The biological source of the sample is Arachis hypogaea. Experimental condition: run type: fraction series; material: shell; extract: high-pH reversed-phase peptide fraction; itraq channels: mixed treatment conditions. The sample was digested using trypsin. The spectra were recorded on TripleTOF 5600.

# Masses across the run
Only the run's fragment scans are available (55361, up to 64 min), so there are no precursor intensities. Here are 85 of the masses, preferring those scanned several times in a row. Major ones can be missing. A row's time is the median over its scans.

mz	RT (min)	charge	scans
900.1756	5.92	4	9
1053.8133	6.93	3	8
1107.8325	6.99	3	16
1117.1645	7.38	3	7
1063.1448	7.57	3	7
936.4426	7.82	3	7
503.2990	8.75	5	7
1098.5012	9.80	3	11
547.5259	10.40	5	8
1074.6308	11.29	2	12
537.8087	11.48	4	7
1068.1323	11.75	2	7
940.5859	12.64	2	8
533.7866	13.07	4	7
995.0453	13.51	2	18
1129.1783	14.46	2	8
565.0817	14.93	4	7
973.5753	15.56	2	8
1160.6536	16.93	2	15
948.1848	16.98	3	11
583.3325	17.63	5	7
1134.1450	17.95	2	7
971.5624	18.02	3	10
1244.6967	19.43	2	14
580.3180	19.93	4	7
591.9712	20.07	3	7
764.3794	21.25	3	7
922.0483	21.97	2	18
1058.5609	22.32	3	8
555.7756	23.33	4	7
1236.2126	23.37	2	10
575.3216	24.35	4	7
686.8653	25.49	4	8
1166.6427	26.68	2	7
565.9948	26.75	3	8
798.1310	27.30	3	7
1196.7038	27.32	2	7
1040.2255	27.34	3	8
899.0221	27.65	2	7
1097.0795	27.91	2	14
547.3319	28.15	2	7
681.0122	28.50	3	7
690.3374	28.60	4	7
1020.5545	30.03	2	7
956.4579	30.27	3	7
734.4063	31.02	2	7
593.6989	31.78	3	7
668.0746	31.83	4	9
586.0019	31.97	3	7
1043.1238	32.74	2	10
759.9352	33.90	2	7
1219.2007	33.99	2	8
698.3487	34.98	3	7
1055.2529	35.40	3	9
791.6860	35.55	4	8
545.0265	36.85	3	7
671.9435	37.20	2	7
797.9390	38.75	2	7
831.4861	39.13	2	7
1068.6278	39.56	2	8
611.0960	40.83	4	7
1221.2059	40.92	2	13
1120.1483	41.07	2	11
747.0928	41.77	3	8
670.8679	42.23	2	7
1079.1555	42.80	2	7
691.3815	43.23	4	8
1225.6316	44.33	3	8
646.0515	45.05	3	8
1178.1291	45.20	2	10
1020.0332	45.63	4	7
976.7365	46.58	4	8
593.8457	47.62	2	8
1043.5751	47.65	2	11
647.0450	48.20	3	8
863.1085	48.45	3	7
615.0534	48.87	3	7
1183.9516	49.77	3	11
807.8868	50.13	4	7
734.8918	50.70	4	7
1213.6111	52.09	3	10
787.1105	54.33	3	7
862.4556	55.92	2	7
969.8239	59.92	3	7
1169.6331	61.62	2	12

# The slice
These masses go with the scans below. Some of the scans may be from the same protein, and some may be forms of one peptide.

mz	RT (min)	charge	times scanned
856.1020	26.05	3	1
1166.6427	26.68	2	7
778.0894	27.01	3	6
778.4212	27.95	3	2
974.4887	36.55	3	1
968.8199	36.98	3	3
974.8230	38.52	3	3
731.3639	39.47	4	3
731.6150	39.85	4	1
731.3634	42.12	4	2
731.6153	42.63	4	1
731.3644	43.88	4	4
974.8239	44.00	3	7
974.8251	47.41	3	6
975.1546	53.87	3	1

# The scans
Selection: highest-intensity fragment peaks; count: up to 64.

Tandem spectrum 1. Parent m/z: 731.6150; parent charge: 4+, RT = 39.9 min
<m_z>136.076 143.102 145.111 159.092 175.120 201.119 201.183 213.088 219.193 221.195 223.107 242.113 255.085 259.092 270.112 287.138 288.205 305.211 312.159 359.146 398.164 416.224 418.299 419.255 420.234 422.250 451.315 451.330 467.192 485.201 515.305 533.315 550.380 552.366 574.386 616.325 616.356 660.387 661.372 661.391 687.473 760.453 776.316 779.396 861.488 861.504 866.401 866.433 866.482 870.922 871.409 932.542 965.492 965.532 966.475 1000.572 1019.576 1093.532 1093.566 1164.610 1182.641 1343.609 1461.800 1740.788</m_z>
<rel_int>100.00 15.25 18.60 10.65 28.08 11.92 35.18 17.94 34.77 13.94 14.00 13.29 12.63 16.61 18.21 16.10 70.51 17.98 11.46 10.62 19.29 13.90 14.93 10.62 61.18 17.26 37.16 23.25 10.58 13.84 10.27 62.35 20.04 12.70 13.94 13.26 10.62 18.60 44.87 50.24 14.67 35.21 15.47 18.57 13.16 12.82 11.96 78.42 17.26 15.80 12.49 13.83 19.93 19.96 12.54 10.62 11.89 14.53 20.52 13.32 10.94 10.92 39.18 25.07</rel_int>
ID: (+304.21)-N(+0.98)LQVTASYPDGQSYQVSYNVDLR isolated at M+1
Confidence: 75%
Next best: (+304.21)-N(+0.98)LQVTASYPDGQ(+0.98)SYQVSYNVDLR (10%)
Protein: Alpha-methyl-mannoside-specific lectin (Q70DJ5)
Peak identities, taking the likeliest candidate: 175.120: y1 +R, 288.205: y2 +L, 779.396: y6, 866.433: y7 +S, 965.492: y8 +V, 1093.566: y9 +Q, 1740.788: y15, 870.922: y15 2+, 420.234: b1 +(+304.21)-N(+0.98), 533.315: b2 +L, 661.391: b3 +Q, 760.453: b4 +V, 861.504: b5 +T, 932.542: b6 +A, 1019.576: b7 +S, 1182.641: b8 +Y, 515.305: b2-H2O, 1164.610: b8-H2O, 213.088: internal PD, 270.112: internal PDG, 485.201: internal PDGQS, 136.076: Imm-Y

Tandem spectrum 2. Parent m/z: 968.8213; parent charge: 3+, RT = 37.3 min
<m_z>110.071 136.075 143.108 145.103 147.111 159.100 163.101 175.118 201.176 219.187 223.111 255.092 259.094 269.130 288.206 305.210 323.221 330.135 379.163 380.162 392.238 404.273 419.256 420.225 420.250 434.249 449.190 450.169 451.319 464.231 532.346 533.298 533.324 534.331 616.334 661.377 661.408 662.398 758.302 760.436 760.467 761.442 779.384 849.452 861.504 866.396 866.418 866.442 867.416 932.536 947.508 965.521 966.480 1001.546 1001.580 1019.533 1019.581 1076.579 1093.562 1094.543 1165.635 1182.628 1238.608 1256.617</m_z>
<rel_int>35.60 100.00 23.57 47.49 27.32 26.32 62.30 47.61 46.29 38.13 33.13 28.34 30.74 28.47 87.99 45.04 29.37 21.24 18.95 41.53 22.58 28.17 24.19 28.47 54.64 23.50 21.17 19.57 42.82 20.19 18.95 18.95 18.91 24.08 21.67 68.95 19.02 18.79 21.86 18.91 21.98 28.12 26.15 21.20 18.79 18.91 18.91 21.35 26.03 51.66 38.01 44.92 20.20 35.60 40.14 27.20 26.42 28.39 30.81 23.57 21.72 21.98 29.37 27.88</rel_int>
ID: (+304.21)-NLQ(-17.03)VTASYPDGQSYQVSYNVDLR
Confidence: 35%
Next best: none
Protein: Alpha-methyl-mannoside-specific lectin (Q70DJ5), if the peptide is right
Peak identities: 175.118: y1 +R, 288.206: y2 +L, 616.334: y5 +NVD, 866.442: y7 +SY, 965.521: y8 +V, 1093.562: y9 +Q, 1256.617: y10 +Y, 419.256: b1 +(+304.21)-N, 532.346: b2 +L, 1001.546: b7, 947.508: y8-H2O, 1238.608: y10-H2O, 379.163: internal QSY, 136.075: Imm-Y

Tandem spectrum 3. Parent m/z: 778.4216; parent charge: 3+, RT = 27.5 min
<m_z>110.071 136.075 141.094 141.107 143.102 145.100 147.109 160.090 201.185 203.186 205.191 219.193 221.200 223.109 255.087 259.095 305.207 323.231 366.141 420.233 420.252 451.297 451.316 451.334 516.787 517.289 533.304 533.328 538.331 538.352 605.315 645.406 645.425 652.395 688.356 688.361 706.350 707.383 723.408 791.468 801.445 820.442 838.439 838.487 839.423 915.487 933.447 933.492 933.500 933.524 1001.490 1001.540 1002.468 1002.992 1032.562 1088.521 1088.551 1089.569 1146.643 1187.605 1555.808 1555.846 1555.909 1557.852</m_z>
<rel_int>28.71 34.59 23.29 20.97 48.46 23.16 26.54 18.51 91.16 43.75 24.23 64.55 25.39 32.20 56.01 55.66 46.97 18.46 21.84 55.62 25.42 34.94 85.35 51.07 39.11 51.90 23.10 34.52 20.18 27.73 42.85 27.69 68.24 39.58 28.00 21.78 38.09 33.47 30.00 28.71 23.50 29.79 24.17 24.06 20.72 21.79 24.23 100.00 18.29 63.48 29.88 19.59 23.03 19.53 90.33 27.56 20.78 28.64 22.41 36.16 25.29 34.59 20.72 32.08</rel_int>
ID: (+304.21)-N(+0.98)GQTLNVLVSYDANSK(+304.21) isolated at M+1
Confidence: 90%
Next best: none
Protein: Alpha-methyl-mannoside-specific lectin (Q70DJ5)
Peak identities: 451.316: y1 +K(+304.21), 538.352: y2 +S, 652.395: y3 +N, 1001.540: y6 +YDA, 1088.551: y7 +S, 1187.605: y8 +V, 420.233: b1 +(+304.21)-N(+0.98), 605.315: b3 +GQ, 933.492: b6 +TLN, 1032.562: b7 +V, 820.442: y5-H2O, 688.356: b4-H2O, 801.445: b5-H2O, 915.487: b6-H2O, 136.075: Imm-Y

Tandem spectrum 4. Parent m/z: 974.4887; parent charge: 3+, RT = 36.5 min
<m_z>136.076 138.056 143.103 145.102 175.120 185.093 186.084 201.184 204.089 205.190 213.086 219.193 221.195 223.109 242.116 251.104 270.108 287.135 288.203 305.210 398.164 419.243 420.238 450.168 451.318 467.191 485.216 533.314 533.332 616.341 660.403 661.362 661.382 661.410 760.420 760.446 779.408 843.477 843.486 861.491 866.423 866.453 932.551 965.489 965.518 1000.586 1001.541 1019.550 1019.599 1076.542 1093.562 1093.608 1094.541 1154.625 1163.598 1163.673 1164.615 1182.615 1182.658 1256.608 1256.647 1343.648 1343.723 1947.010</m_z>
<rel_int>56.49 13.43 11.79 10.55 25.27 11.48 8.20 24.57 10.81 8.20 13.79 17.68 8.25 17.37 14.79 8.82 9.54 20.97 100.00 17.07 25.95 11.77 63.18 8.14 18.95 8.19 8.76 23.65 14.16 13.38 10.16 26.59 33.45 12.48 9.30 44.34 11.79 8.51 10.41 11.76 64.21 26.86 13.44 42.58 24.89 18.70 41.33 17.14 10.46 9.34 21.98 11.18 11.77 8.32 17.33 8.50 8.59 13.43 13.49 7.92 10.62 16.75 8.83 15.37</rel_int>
ID: (+304.21)-NLQVTASYPDGQSYQVSYNVDLR
Confidence: 90%
Next best: none
Protein: Alpha-methyl-mannoside-specific lectin (Q70DJ5)
Peak identities: 175.120: y1 +R, 288.203: y2 +L, 616.341: y5 +NVD, 779.408: y6 +Y, 866.423: y7 +S, 965.518: y8 +V, 1093.562: y9 +Q, 1256.608: y10 +Y, 1343.648: y11 +S, 660.403: b3 +(+304.21)-NLQ, 1076.542: y9-NH3, 843.486: b5-NH3, 1000.586: b7-H2O, 1001.541: b7-NH3, 1164.615: b8-NH3, 270.108: internal PDG, 398.164: internal PDGQ, 136.076: Imm-Y

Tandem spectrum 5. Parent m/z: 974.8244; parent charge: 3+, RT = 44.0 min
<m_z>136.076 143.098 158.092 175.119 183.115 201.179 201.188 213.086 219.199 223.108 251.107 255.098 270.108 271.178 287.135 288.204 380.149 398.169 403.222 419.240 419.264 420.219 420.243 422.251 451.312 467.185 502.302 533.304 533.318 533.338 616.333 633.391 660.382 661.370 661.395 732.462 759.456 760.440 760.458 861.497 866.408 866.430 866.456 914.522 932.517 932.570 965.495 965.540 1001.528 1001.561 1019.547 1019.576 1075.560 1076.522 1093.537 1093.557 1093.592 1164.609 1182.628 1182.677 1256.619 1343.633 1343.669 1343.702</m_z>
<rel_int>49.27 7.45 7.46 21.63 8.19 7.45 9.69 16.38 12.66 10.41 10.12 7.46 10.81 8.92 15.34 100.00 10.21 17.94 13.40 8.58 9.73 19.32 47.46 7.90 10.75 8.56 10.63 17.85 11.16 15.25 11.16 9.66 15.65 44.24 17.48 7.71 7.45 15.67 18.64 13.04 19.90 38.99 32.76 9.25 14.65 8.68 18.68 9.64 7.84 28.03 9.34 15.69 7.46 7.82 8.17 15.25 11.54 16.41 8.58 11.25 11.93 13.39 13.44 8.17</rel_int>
Against scan 4, the neutral mass is about 1.01 Da heavier. Shared peaks include scan 4's y1, y2, y5, y7, y9, y10 and y11.
ID: (+304.21)-N(+0.98)LQVTASYPDGQSYQVSYNVDLR
Confidence: 99%
Next best: none
Protein: Alpha-methyl-mannoside-specific lectin (Q70DJ5)
Peak identities: 175.119: y1 +R, 288.204: y2 +L, 502.302: y4 +VD, 616.333: y5 +N, 866.430: y7 +SY, 965.495: y8 +V, 1093.557: y9 +Q, 1256.619: y10 +Y, 1343.669: y11 +S, 420.243: b1 +(+304.21)-N(+0.98), 533.318: b2 +L, 661.370: b3 +Q, 760.458: b4 +V, 861.497: b5 +T, 932.517: b6 +A, 1019.576: b7 +S, 1182.628: b8 +Y, 158.092: y1-NH3, 271.178: y2-NH3, 1075.560: y9-H2O, 1076.522: y9-NH3, 914.522: b6-H2O, 1001.561: b7-H2O, 1164.609: b8-H2O, 633.391: a3, 213.086: internal PD, 270.108: internal PDG, 398.169: internal PDGQ, 136.076: Imm-Y

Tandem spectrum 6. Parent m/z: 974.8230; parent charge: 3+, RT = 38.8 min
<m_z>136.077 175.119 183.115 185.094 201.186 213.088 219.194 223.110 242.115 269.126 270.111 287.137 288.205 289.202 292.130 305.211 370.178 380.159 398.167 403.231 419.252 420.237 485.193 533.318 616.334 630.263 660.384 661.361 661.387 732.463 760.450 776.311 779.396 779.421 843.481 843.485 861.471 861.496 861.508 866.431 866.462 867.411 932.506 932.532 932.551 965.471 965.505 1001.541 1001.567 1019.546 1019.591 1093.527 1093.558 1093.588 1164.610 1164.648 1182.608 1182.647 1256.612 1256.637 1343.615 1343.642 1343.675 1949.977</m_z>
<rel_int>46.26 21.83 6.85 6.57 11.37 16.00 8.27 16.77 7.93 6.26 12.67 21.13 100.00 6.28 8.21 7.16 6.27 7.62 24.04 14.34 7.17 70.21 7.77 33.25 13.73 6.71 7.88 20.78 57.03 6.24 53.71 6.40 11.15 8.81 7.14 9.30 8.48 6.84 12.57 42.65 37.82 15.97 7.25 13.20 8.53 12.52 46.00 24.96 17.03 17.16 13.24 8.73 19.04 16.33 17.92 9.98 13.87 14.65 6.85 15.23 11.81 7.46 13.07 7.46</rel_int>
The same precursor as scan 5, but 5 min earlier. Shared peaks include scan 5's y1, y2, y5, y7, y8, y9, y10 and y11.
ID: (+304.21)-N(+0.98)LQVTASYPDGQSYQVSYNVDLR
Confidence: 99%
Next best: none
Protein: Alpha-methyl-mannoside-specific lectin (Q70DJ5)
Peak identities: 175.119: y1 +R, 288.205: y2 +L, 403.231: y3 +D, 616.334: y5 +NV, 779.396: y6 +Y, 866.431: y7 +S, 965.505: y8 +V, 1093.558: y9 +Q, 1256.637: y10 +Y, 1343.675: y11 +S, 420.237: b1 +(+304.21)-N(+0.98), 533.318: b2 +L, 661.387: b3 +Q, 760.450: b4 +V, 861.496: b5 +T, 932.532: b6 +A, 1182.647: b8 +SY, 843.485: b5-H2O, 1001.567: b7-H2O, 1164.610: b8-H2O, 185.094: internal PD-CO, 213.088: internal PD, 292.130: internal YQ, 398.167: internal PDGQ, 136.077: Imm-Y, 305.211: cleaved tag

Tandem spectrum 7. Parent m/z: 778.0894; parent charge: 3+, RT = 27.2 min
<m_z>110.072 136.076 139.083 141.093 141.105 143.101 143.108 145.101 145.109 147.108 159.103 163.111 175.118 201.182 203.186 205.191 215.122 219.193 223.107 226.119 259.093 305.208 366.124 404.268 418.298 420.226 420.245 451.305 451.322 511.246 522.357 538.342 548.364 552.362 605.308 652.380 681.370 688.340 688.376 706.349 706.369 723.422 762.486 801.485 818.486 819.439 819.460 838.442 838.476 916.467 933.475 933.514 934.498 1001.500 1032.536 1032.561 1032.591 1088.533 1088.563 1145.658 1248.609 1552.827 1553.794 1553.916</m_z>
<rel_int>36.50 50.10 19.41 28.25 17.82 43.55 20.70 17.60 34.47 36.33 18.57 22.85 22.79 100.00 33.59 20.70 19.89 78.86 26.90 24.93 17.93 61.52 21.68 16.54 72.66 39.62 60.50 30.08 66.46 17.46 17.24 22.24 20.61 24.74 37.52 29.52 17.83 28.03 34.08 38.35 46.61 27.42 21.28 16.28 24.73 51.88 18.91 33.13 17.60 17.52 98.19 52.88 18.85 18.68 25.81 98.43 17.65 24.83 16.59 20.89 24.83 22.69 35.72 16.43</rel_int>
ID: (+304.21)-N(+0.98)GQTLNVLVSYDANSK(+304.21)
Confidence: 98%
Next best: none
Protein: Alpha-methyl-mannoside-specific lectin (Q70DJ5)
Peak identities: 451.322: y1 +K(+304.21), 538.342: y2 +S, 723.422: y4 +AN, 838.442: y5 +D, 1088.563: y7 +SY, 420.245: b1 +(+304.21)-N(+0.98), 605.308: b3 +GQ, 706.369: b4 +T, 819.460: b5 +L, 1032.561: b7 +NV, 1145.658: b8 +L, 916.467: b6-NH3, 136.076: Imm-Y

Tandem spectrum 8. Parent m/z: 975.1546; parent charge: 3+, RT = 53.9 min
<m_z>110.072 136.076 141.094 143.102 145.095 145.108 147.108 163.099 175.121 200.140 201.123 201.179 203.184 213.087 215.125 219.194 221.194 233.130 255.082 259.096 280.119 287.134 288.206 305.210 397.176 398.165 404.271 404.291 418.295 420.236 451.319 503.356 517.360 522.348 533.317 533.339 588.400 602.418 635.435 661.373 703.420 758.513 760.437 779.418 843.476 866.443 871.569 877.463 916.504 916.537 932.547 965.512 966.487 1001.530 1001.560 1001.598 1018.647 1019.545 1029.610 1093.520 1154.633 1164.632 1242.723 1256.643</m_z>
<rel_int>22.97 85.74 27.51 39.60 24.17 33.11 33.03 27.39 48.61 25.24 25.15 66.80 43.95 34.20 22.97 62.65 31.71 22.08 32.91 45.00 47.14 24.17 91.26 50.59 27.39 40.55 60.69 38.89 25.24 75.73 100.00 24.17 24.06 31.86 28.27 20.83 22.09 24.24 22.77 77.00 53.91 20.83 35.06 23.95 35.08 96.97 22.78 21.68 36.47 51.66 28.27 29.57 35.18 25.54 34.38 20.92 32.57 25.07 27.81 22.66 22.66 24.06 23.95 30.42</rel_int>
ID: (+304.21)-N(+0.98)LQVTASYPDGQSYQVSYNVDLR isolated at M+1
Confidence: 85%
Next best: none
Protein: Alpha-methyl-mannoside-specific lectin (Q70DJ5)
Peak identities: 175.121: y1 +R, 288.206: y2 +L, 779.418: y6, 866.443: y7 +S, 965.512: y8 +V, 1256.643: y10 +YQ, 420.236: b1 +(+304.21)-N(+0.98), 533.317: b2 +L, 661.373: b3 +Q, 760.437: b4 +V, 932.547: b6 +TA, 843.476: b5-H2O, 1001.560: b7-H2O, 1164.632: b8-H2O, 136.076: Imm-Y

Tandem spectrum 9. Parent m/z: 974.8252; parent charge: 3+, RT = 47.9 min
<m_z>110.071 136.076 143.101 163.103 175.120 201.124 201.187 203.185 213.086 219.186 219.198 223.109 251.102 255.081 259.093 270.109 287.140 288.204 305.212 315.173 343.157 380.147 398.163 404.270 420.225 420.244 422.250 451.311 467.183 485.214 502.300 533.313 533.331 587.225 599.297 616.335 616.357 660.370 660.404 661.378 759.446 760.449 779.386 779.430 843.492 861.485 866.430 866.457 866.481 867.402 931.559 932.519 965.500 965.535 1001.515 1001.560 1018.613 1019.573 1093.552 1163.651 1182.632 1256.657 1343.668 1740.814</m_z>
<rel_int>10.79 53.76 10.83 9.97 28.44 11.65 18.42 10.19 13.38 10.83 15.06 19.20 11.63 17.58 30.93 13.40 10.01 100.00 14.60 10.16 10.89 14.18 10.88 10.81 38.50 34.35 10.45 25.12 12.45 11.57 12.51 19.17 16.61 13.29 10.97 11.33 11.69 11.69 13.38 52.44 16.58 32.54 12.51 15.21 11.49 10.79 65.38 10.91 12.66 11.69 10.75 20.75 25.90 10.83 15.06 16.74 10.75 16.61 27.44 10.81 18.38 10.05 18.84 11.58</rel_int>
Same precursor as scan 5, but 4 min later. Recurring here: that scan's y1, y2, y4, y5, y7, y8, y9 and y11.
ID: (+304.21)-N(+0.98)LQVTASYPDGQSYQVSYNVDLR
Confidence: 99%
Next best: none
Protein: Alpha-methyl-mannoside-specific lectin (Q70DJ5)
Peak identities: 175.120: y1 +R, 288.204: y2 +L, 502.300: y4 +VD, 616.335: y5 +N, 866.430: y7 +SY, 965.500: y8 +V, 1093.552: y9 +Q, 1343.668: y11 +SY, 1740.814: y15, 420.244: b1 +(+304.21)-N(+0.98), 533.331: b2 +L, 661.378: b3 +Q, 760.449: b4 +V, 861.485: b5 +T, 932.519: b6 +A, 1019.573: b7 +S, 1182.632: b8 +Y, 843.492: b5-H2O, 1001.560: b7-H2O, 201.124: internal VT, 213.086: internal PD, 223.109: internal SY-CO, 251.102: internal SY, 270.109: internal PDG, 136.076: Imm-Y, 305.212: cleaved tag

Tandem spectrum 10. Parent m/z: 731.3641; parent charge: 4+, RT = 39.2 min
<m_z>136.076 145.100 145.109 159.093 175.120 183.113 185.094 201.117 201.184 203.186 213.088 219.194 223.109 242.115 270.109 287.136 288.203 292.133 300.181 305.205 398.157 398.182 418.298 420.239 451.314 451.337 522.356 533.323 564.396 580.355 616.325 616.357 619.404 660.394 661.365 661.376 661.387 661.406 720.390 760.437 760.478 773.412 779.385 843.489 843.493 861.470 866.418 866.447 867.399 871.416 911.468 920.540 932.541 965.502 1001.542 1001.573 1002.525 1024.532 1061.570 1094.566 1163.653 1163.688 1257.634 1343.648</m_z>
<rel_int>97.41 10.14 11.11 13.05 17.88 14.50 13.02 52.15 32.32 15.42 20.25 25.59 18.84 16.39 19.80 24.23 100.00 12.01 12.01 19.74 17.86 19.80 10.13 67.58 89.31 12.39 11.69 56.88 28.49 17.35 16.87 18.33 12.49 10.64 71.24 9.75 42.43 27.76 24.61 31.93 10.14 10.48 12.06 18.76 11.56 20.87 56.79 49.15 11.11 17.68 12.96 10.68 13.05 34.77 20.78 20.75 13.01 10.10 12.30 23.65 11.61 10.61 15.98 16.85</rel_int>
The same neutral mass as scan 6, at another charge and at about the same time. Shared peaks include that scan's b3, b4, b6, y1, y2, y7, y8 and y11.
ID: (+304.21)-N(+0.98)LQVTASYPDGQSYQVSYNVDLR
Confidence: 90%
Next best: none
Protein: Alpha-methyl-mannoside-specific lectin (Q70DJ5)
Peak identities: 175.120: y1 +R, 288.203: y2 +L, 866.447: y7, 965.502: y8 +V, 1343.648: y11 +SYQ, 420.239: b1 +(+304.21)-N(+0.98), 533.323: b2 +L, 661.387: b3 +Q, 760.437: b4 +V, 932.541: b6 +TA, 843.489: b5-H2O, 1001.542: b7-H2O, 1002.525: b7-NH3, 270.109: internal PDG, 136.076: Imm-Y

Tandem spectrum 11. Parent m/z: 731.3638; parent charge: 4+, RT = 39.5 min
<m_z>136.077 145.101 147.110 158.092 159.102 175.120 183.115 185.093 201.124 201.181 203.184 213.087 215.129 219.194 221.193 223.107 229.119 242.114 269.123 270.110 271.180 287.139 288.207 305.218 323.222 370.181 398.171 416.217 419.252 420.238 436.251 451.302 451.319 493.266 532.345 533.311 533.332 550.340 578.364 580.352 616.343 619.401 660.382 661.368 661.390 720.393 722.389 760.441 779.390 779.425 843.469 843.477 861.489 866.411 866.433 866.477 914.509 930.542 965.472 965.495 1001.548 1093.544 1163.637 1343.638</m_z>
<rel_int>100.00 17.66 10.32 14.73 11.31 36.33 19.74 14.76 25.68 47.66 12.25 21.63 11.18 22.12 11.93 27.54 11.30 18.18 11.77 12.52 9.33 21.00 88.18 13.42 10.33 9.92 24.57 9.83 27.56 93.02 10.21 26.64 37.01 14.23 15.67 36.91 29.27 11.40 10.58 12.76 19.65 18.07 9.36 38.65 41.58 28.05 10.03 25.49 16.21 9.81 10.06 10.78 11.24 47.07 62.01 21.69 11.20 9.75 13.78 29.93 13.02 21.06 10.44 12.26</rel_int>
Same precursor as scan 10 and at about the same time. Recurring here: scan 10's b2, b3, b4, y1, y2, y7, y8 and y11.
ID: (+304.21)-N(+0.98)LQVTASYPDGQSYQVSYNVDLR
Confidence: 90%
Next best: (+304.21)-NLQ(+0.98)VTASYPDGQSYQVSYNVDLR (5%)
Protein: Alpha-methyl-mannoside-specific lectin (Q70DJ5)
Peak identities, taking the likeliest candidate: 175.120: y1 +R, 288.207: y2 +L, 616.343: y5 +NVD, 779.390: y6 +Y, 866.433: y7 +S, 965.495: y8 +V, 1093.544: y9 +Q, 1343.638: y11 +SY, 420.238: b1 +(+304.21)-N(+0.98), 533.332: b2 +L, 661.390: b3 +Q, 760.441: b4 +V, 861.489: b5 +T, 158.092: y1-NH3, 271.180: y2-NH3, 843.477: b5-H2O, 914.509: b6-H2O, 1001.548: b7-H2O, 185.093: internal PD-CO, 201.124: internal VT, 213.087: internal PD, 229.119: internal DL, 270.110: internal PDG, 136.077: Imm-Y

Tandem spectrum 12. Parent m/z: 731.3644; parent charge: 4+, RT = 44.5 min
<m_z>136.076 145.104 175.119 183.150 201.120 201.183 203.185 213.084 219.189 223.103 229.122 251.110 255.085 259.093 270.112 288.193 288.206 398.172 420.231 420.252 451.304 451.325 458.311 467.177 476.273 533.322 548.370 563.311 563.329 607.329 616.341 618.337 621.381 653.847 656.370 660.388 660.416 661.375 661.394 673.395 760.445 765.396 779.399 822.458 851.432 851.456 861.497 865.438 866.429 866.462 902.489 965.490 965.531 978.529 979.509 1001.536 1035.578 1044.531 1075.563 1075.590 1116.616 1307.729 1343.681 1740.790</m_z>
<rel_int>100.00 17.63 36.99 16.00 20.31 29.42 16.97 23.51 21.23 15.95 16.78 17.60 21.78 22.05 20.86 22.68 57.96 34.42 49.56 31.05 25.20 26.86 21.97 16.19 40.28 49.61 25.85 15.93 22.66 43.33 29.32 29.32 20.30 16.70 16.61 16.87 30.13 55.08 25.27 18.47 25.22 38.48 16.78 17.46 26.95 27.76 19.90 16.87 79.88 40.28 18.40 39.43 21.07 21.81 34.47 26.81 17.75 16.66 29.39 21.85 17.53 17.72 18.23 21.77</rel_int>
The same precursor as scan 10, but 5 min later. Recurring here: scan 10's b2, b3, b4, y1, y2, y7 and y8.
ID: (+304.21)-N(+0.98)LQVTASYPDGQSYQVSYNVDLR
Confidence: 99%
Next best: none
Protein: Alpha-methyl-mannoside-specific lectin (Q70DJ5)
Peak identities: 175.119: y1 +R, 288.206: y2 +L, 616.341: y5 +NVD, 779.399: y6 +Y, 866.429: y7 +S, 965.490: y8 +V, 1343.681: y11 +SYQ, 1740.790: y15, 533.322: b2 +(+304.21)-N(+0.98)L, 661.375: b3 +Q, 760.445: b4 +V, 861.497: b5 +T, 1075.563: y9-H2O, 136.076: Imm-Y

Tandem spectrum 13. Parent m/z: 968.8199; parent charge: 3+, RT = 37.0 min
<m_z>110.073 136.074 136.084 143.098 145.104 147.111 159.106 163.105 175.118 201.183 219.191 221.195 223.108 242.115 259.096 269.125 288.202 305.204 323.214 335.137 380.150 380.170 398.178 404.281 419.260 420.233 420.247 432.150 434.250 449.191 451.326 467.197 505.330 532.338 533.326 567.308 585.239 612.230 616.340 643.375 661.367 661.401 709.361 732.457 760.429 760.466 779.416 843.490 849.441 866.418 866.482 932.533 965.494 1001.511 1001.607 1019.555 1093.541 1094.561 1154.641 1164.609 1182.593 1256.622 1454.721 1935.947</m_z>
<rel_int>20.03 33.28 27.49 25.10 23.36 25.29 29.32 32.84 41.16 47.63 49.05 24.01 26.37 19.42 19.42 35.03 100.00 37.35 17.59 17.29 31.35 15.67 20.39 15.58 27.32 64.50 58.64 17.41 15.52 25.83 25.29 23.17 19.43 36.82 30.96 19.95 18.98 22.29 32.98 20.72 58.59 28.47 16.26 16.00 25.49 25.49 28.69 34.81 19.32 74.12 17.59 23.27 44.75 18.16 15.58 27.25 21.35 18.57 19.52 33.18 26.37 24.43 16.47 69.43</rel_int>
Compared with scan 4, the neutral mass is about 17.01 Da lighter. Recurring here: that scan's y1, y2, y5, y6 and y10.
ID: (+304.21)-NLQ(-17.03)VTASYPDGQSYQVSYNVDLR
Confidence: 75%
Next best: none
Protein: Alpha-methyl-mannoside-specific lectin (Q70DJ5), if the peptide is right
Peak identities: 175.118: y1 +R, 288.202: y2 +L, 616.340: y5 +NVD, 779.416: y6 +Y, 965.494: y8 +VS, 1256.622: y10 +YQ, 419.260: b1 +(+304.21)-N, 532.338: b2 +L, 643.375: b3 +Q(-17.03), 843.490: b5 +VT, 1164.609: b8 +ASY, 136.074: Imm-Y

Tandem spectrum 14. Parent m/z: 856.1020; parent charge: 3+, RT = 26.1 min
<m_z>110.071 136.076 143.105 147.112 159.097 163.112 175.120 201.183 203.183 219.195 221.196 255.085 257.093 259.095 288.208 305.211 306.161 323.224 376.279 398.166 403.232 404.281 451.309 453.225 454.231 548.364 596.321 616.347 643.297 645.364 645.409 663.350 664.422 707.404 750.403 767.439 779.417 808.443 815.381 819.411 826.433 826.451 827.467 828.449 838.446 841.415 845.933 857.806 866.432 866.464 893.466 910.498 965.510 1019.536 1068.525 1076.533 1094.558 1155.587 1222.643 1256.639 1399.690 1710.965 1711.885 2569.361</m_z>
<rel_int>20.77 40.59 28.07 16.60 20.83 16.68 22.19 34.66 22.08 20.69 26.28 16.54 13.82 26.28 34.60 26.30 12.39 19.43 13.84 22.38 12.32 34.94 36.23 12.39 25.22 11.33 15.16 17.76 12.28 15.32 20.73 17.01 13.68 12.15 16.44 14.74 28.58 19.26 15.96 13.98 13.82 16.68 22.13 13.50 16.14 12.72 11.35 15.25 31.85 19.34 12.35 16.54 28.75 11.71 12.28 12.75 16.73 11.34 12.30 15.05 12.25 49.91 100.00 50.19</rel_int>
Relative to scan 4, the neutral mass is about 355.16 Da lighter. Recurring here: that scan's y1, y2, y5, y6, y7 and y8.
ID: (+304.21)-VTASYPDGQSYQVSYNVDLR
Confidence: 99%
Next best: none
Protein: Alpha-methyl-mannoside-specific lectin (Q70DJ5)
Peak identities: 175.120: y1 +R, 288.208: y2 +L, 403.232: y3 +D, 616.347: y5 +NV, 779.417: y6 +Y, 866.432: y7 +S, 965.510: y8 +V, 1256.639: y10 +YQ, 404.281: b1 +(+304.21)-V, 826.451: b5, 1076.533: y9-NH3, 808.443: b5-H2O, 376.279: a1, 548.364: a3, 398.166: internal PDGQ, 136.076: Imm-Y, 305.211: cleaved tag

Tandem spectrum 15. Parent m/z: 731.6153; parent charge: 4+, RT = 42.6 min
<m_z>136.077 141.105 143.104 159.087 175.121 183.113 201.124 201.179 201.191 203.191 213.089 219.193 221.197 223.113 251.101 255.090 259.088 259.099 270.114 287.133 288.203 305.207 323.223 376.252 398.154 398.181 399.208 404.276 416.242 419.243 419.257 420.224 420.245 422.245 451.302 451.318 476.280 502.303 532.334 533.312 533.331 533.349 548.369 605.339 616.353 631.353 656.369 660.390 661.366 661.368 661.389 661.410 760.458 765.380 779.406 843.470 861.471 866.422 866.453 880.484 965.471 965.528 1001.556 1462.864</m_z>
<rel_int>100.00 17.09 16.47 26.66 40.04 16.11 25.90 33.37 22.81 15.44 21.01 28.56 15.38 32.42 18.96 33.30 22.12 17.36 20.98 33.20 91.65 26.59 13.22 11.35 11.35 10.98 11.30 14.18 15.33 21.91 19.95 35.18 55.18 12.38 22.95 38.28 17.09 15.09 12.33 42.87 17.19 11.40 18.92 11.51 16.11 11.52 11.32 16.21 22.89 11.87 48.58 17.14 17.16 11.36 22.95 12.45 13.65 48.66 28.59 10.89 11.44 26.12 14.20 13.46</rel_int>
ID: (+304.21)-N(+0.98)LQVTASYPDGQSYQVSYNVDLR isolated at M+1
Confidence: 70%
Next best: (+304.21)-N(+0.98)LQVTASYPDGQSYQ(+0.98)VSYNVDLR (10%); (+304.21)-N(+0.98)LQVTASYPDGQ(+0.98)SYQVSYNVDLR (10%)
Protein: Alpha-methyl-mannoside-specific lectin (Q70DJ5)
Peak identities, taking the likeliest candidate: 175.121: y1 +R, 288.203: y2 +L, 502.303: y4 +VD, 616.353: y5 +N, 779.406: y6 +Y, 866.453: y7 +S, 965.528: y8 +V, 420.245: b1 +(+304.21)-N(+0.98), 533.331: b2 +L, 661.389: b3 +Q, 760.458: b4 +V, 1001.556: b7-H2O, 136.077: Imm-Y

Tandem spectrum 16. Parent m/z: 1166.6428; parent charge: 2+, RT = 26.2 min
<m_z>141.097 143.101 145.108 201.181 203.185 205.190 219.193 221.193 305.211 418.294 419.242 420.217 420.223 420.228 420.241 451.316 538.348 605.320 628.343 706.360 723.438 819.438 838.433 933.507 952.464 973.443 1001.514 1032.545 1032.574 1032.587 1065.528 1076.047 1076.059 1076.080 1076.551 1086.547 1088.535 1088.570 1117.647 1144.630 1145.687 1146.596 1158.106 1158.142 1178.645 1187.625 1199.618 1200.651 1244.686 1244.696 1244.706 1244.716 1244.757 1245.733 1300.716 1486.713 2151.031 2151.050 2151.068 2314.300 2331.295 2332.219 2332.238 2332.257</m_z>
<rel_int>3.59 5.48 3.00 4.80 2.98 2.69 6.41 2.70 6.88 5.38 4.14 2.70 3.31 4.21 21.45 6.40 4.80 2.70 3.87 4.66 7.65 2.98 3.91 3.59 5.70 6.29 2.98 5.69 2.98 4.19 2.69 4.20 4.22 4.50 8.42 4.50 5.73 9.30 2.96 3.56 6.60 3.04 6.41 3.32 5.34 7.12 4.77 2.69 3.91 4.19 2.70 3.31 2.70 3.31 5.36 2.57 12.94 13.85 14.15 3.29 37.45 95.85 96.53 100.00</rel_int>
Same neutral mass as scan 7, in a different charge state. Recurring here: that scan's b1, b3, b4, b7, y1, y2, y4 and y7.
ID: (+304.21)-N(+0.98)GQTLNVLVSYDANSK(+304.21)
Confidence: 90%
Next best: none
Protein: Alpha-methyl-mannoside-specific lectin (Q70DJ5)
Peak identities: 451.316: y1 +K(+304.21), 538.348: y2 +S, 723.438: y4 +AN, 1001.514: y6 +YD, 1088.570: y7 +S, 1187.625: y8 +V, 1300.716: y9 +L, 420.241: b1 +(+304.21)-N(+0.98), 605.320: b3 +GQ, 706.360: b4 +T, 819.438: b5 +L, 933.507: b6 +N, 1032.574: b7 +V, 1244.716: b9 +LV, 1158.106: precursor-NH3 2+, 2332.257: precursor, 305.211: cleaved tag

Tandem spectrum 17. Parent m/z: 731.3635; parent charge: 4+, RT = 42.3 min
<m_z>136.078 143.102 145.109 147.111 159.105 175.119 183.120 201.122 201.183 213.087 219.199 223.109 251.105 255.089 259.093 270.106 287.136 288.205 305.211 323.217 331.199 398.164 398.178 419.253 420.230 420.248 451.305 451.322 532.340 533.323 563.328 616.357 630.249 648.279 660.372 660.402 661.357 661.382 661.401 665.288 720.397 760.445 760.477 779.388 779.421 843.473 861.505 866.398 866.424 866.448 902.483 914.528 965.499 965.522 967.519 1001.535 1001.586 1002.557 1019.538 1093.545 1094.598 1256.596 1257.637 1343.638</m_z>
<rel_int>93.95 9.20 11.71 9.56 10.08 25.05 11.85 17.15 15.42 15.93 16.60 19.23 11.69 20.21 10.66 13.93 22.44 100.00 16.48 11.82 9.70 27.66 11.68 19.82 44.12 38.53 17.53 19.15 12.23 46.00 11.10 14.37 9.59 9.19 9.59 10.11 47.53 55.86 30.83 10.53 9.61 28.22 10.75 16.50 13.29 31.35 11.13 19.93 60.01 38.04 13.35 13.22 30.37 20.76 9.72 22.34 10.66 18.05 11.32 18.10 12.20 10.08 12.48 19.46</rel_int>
The same precursor as scan 11, but 3 min later. A modification may sit on another residue here, which would move the fragments between the two sites. The peaks in common include that scan's b4, b5, y1, y2, y7, y8, y9 and y11.
ID: (+304.21)-NLQ(+0.98)VTASYPDGQSYQVSYNVDLR
Confidence: 75%
Next best: (+304.21)-N(+0.98)LQVTASYPDGQSYQVSYNVDLR (15%)
Protein: Alpha-methyl-mannoside-specific lectin (Q70DJ5)
Peak identities, taking the likeliest candidate: 175.119: y1 +R, 288.205: y2 +L, 866.448: y7, 965.499: y8 +V, 1093.545: y9 +Q, 1343.638: y11 +SY, 419.253: b1 +(+304.21)-N, 532.340: b2 +L, 661.382: b3 +Q(+0.98), 760.445: b4 +V, 861.505: b5 +T, 843.473: b5-H2O, 914.528: b6-H2O, 1002.557: b7-NH3, 270.106: internal PDG, 398.164: internal PDGQ, 136.078: Imm-Y, 305.211: cleaved tag

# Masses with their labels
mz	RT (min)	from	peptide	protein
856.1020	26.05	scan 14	(+304.21)-VTASYPDGQSYQVSYNVDLR	Alpha-methyl-mannoside-specific lectin (Q70DJ5)
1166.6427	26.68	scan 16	(+304.21)-N(+0.98)GQTLNVLVSYDANSK(+304.21)	Alpha-methyl-mannoside-specific lectin (Q70DJ5)
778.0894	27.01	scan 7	(+304.21)-N(+0.98)GQTLNVLVSYDANSK(+304.21)	Alpha-methyl-mannoside-specific lectin (Q70DJ5)
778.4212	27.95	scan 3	(+304.21)-N(+0.98)GQTLNVLVSYDANSK(+304.21) isolated at M+1	Alpha-methyl-mannoside-specific lectin (Q70DJ5)
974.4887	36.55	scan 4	(+304.21)-NLQVTASYPDGQSYQVSYNVDLR	Alpha-methyl-mannoside-specific lectin (Q70DJ5)
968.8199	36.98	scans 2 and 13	(+304.21)-NLQ(-17.03)VTASYPDGQSYQVSYNVDLR (uncertain)	Alpha-methyl-mannoside-specific lectin (Q70DJ5), if the peptide is right
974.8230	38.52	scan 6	(+304.21)-N(+0.98)LQVTASYPDGQSYQVSYNVDLR	Alpha-methyl-mannoside-specific lectin (Q70DJ5)
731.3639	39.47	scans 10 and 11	(+304.21)-N(+0.98)LQVTASYPDGQSYQVSYNVDLR (site uncertain)	Alpha-methyl-mannoside-specific lectin (Q70DJ5)
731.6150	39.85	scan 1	(+304.21)-N(+0.98)LQVTASYPDGQSYQVSYNVDLR isolated at M+1 (uncertain)	Alpha-methyl-mannoside-specific lectin (Q70DJ5)
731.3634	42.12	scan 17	(+304.21)-NLQ(+0.98)VTASYPDGQSYQVSYNVDLR (site uncertain)	Alpha-methyl-mannoside-specific lectin (Q70DJ5)
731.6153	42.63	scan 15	(+304.21)-N(+0.98)LQVTASYPDGQSYQVSYNVDLR isolated at M+1 (modification uncertain)	Alpha-methyl-mannoside-specific lectin (Q70DJ5)
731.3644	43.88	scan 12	(+304.21)-N(+0.98)LQVTASYPDGQSYQVSYNVDLR	Alpha-methyl-mannoside-specific lectin (Q70DJ5)
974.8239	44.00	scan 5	(+304.21)-N(+0.98)LQVTASYPDGQSYQVSYNVDLR	Alpha-methyl-mannoside-specific lectin (Q70DJ5)
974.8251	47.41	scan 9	(+304.21)-N(+0.98)LQVTASYPDGQSYQVSYNVDLR	Alpha-methyl-mannoside-specific lectin (Q70DJ5)
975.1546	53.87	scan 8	(+304.21)-N(+0.98)LQVTASYPDGQSYQVSYNVDLR isolated at M+1	Alpha-methyl-mannoside-specific lectin (Q70DJ5)

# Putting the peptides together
- Scans 1, 3, 4, 5, 6, 7, 8, 9, 10, 11, 12, 14, 15, 16 and 17: 3 peptides of Alpha-methyl-mannoside-specific lectin (Q70DJ5). These scans cover residues 194-232 of its 280 residues. Scans 2 and 13 may belong here too.